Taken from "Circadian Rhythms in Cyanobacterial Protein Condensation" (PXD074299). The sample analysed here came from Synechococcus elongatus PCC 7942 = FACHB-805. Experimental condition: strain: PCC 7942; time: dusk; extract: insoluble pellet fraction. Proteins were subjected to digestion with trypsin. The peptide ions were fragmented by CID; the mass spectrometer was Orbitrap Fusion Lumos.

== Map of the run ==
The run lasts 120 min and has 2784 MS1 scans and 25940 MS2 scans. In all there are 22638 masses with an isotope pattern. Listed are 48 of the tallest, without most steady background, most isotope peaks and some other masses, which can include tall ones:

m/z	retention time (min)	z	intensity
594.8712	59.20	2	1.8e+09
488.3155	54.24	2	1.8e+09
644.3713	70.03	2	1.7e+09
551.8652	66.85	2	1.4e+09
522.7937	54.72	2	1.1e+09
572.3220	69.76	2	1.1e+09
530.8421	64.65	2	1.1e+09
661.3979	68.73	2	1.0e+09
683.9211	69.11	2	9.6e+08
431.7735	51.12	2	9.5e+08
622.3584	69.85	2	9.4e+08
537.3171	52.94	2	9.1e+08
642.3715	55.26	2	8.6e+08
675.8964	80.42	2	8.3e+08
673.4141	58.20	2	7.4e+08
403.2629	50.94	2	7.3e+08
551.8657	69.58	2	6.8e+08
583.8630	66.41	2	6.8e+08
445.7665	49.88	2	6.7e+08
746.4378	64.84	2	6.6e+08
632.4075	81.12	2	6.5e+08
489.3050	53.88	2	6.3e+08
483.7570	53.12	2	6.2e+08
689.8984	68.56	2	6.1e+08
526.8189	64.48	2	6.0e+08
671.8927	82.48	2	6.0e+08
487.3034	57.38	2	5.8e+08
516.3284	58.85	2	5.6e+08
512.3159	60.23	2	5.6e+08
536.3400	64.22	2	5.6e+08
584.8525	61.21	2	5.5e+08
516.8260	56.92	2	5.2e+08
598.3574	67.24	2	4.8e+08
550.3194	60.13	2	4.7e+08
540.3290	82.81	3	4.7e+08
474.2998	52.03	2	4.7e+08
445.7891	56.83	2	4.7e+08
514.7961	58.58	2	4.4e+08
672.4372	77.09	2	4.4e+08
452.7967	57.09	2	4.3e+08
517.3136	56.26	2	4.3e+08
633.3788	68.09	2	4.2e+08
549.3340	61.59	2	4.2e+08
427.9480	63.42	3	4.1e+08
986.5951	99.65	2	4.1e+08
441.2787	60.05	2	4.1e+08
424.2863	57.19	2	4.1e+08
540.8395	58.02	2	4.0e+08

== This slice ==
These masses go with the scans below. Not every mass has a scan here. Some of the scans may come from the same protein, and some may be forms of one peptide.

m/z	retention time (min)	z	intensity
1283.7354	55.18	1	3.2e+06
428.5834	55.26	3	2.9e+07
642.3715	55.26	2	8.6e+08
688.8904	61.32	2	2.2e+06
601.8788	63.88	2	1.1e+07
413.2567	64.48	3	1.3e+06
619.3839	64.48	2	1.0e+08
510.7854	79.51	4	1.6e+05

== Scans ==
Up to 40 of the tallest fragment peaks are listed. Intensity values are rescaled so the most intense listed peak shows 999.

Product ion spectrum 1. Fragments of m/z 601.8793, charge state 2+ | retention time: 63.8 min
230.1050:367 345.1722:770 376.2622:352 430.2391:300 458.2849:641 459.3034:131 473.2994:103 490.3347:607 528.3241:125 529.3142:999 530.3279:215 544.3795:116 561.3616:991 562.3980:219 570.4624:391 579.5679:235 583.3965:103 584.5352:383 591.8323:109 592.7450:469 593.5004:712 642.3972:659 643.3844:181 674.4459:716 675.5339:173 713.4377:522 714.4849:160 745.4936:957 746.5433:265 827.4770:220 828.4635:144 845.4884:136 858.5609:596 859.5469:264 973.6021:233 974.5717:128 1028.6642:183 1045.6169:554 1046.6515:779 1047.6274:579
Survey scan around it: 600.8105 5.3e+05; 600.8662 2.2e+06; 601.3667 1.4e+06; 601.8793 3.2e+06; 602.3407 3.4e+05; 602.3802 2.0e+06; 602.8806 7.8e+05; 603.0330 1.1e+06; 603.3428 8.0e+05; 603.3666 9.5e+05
Suggested sequence: [+229.1629]-DIALANK[+229.1629] (high, 99%)
Peak assignments: y1 (376.2622) | b2 (458.2849) | y2-17 (473.2994) | y2 (490.3347) | b3 (529.3142) | y3 (561.3616) | b4 (642.3972) | y4 (674.4459) | b5 (713.4377) | y5 (745.4936) | b6 (827.4770) | y6 (858.5609)

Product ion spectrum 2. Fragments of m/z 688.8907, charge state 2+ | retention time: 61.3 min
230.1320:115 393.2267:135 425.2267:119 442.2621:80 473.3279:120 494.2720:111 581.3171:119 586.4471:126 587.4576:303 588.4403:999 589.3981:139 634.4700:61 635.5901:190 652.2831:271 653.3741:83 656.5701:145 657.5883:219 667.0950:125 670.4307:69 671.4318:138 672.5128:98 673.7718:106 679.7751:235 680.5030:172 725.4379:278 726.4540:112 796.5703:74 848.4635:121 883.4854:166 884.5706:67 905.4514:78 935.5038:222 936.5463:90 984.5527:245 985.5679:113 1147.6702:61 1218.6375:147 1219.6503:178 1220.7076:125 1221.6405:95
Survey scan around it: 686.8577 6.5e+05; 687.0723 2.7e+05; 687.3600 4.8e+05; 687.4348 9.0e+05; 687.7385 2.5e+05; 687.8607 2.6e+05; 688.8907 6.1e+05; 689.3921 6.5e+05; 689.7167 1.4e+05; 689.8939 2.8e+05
Suggested sequence: [+229.1629]-YTSAPVSPGLR (high, 99%)
Peak assignments: b1 (393.2267) | y4 (442.2621) | b2 (494.2720) | b3 (581.3171) | y7 (725.4379) | b6 (848.4635) | y9 (883.4854) | b7 (935.5038) | y10 (984.5527) | y10+i (985.5679)

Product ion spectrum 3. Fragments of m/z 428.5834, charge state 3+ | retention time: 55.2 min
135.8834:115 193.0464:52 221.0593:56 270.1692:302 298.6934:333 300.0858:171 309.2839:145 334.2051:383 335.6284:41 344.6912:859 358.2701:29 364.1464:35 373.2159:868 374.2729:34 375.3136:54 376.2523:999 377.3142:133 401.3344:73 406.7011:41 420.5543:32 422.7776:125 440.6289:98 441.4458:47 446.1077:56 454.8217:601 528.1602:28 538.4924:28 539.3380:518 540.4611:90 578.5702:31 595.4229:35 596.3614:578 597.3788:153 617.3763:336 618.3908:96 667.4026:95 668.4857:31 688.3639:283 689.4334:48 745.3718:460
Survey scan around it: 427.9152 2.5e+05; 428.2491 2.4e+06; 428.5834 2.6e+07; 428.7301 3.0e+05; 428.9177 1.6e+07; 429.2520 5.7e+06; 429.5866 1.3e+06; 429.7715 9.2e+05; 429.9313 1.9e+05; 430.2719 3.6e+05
Suggested sequence: [+229.1629]-TQSAAGYK[+229.1629] (fairly high, 90%)
Peak assignments: y2(2+) (270.1692) | y3(2+) (298.6934) | y4(2+) (334.2051) | y1-18 (358.2701) | y2 (539.3380) | y3 (596.3614) | y4 (667.4026) | b5 (688.3639)

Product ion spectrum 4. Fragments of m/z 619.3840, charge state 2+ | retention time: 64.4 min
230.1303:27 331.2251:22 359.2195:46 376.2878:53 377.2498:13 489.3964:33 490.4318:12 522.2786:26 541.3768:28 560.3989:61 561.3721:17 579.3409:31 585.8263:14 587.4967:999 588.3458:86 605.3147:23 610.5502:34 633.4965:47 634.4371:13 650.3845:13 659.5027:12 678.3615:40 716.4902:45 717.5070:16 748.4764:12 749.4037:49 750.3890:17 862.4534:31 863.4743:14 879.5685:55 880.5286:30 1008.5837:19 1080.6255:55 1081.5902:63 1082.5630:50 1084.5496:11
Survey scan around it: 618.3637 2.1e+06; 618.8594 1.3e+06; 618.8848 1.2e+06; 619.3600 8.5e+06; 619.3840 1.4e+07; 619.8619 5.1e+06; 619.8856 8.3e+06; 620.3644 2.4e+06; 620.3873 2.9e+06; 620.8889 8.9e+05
Suggested sequence: [+229.1629]-EYGVAIK[+229.1629] (high, 99%)
Peak assignments: a1 (331.2251) | b1 (359.2195) | y1 (376.2878) | b2 (522.2786) | y3 (560.3989) | b4 (678.3615) | y5 (716.4902) | b5 (749.4037) | b6 (862.4534) | y6 (879.5685)

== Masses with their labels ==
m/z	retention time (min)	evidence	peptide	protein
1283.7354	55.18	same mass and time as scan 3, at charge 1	[+229.1629]-TQSAAGYK[+229.1629]	cbbL
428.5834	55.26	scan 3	[+229.1629]-TQSAAGYK[+229.1629]	cbbL
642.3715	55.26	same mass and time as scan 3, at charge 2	[+229.1629]-TQSAAGYK[+229.1629]	cbbL
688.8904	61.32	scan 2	[+229.1629]-YTSAPVSPGLR	DUF3769 domain-containing protein (Q31MI3)
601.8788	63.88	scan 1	[+229.1629]-DIALANK[+229.1629]	dxr
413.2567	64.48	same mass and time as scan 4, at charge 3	[+229.1629]-EYGVAIK[+229.1629]	Isocitrate dehydrogenase [NADP] (Q31MH0)
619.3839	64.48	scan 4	[+229.1629]-EYGVAIK[+229.1629]	Isocitrate dehydrogenase [NADP] (Q31MH0)
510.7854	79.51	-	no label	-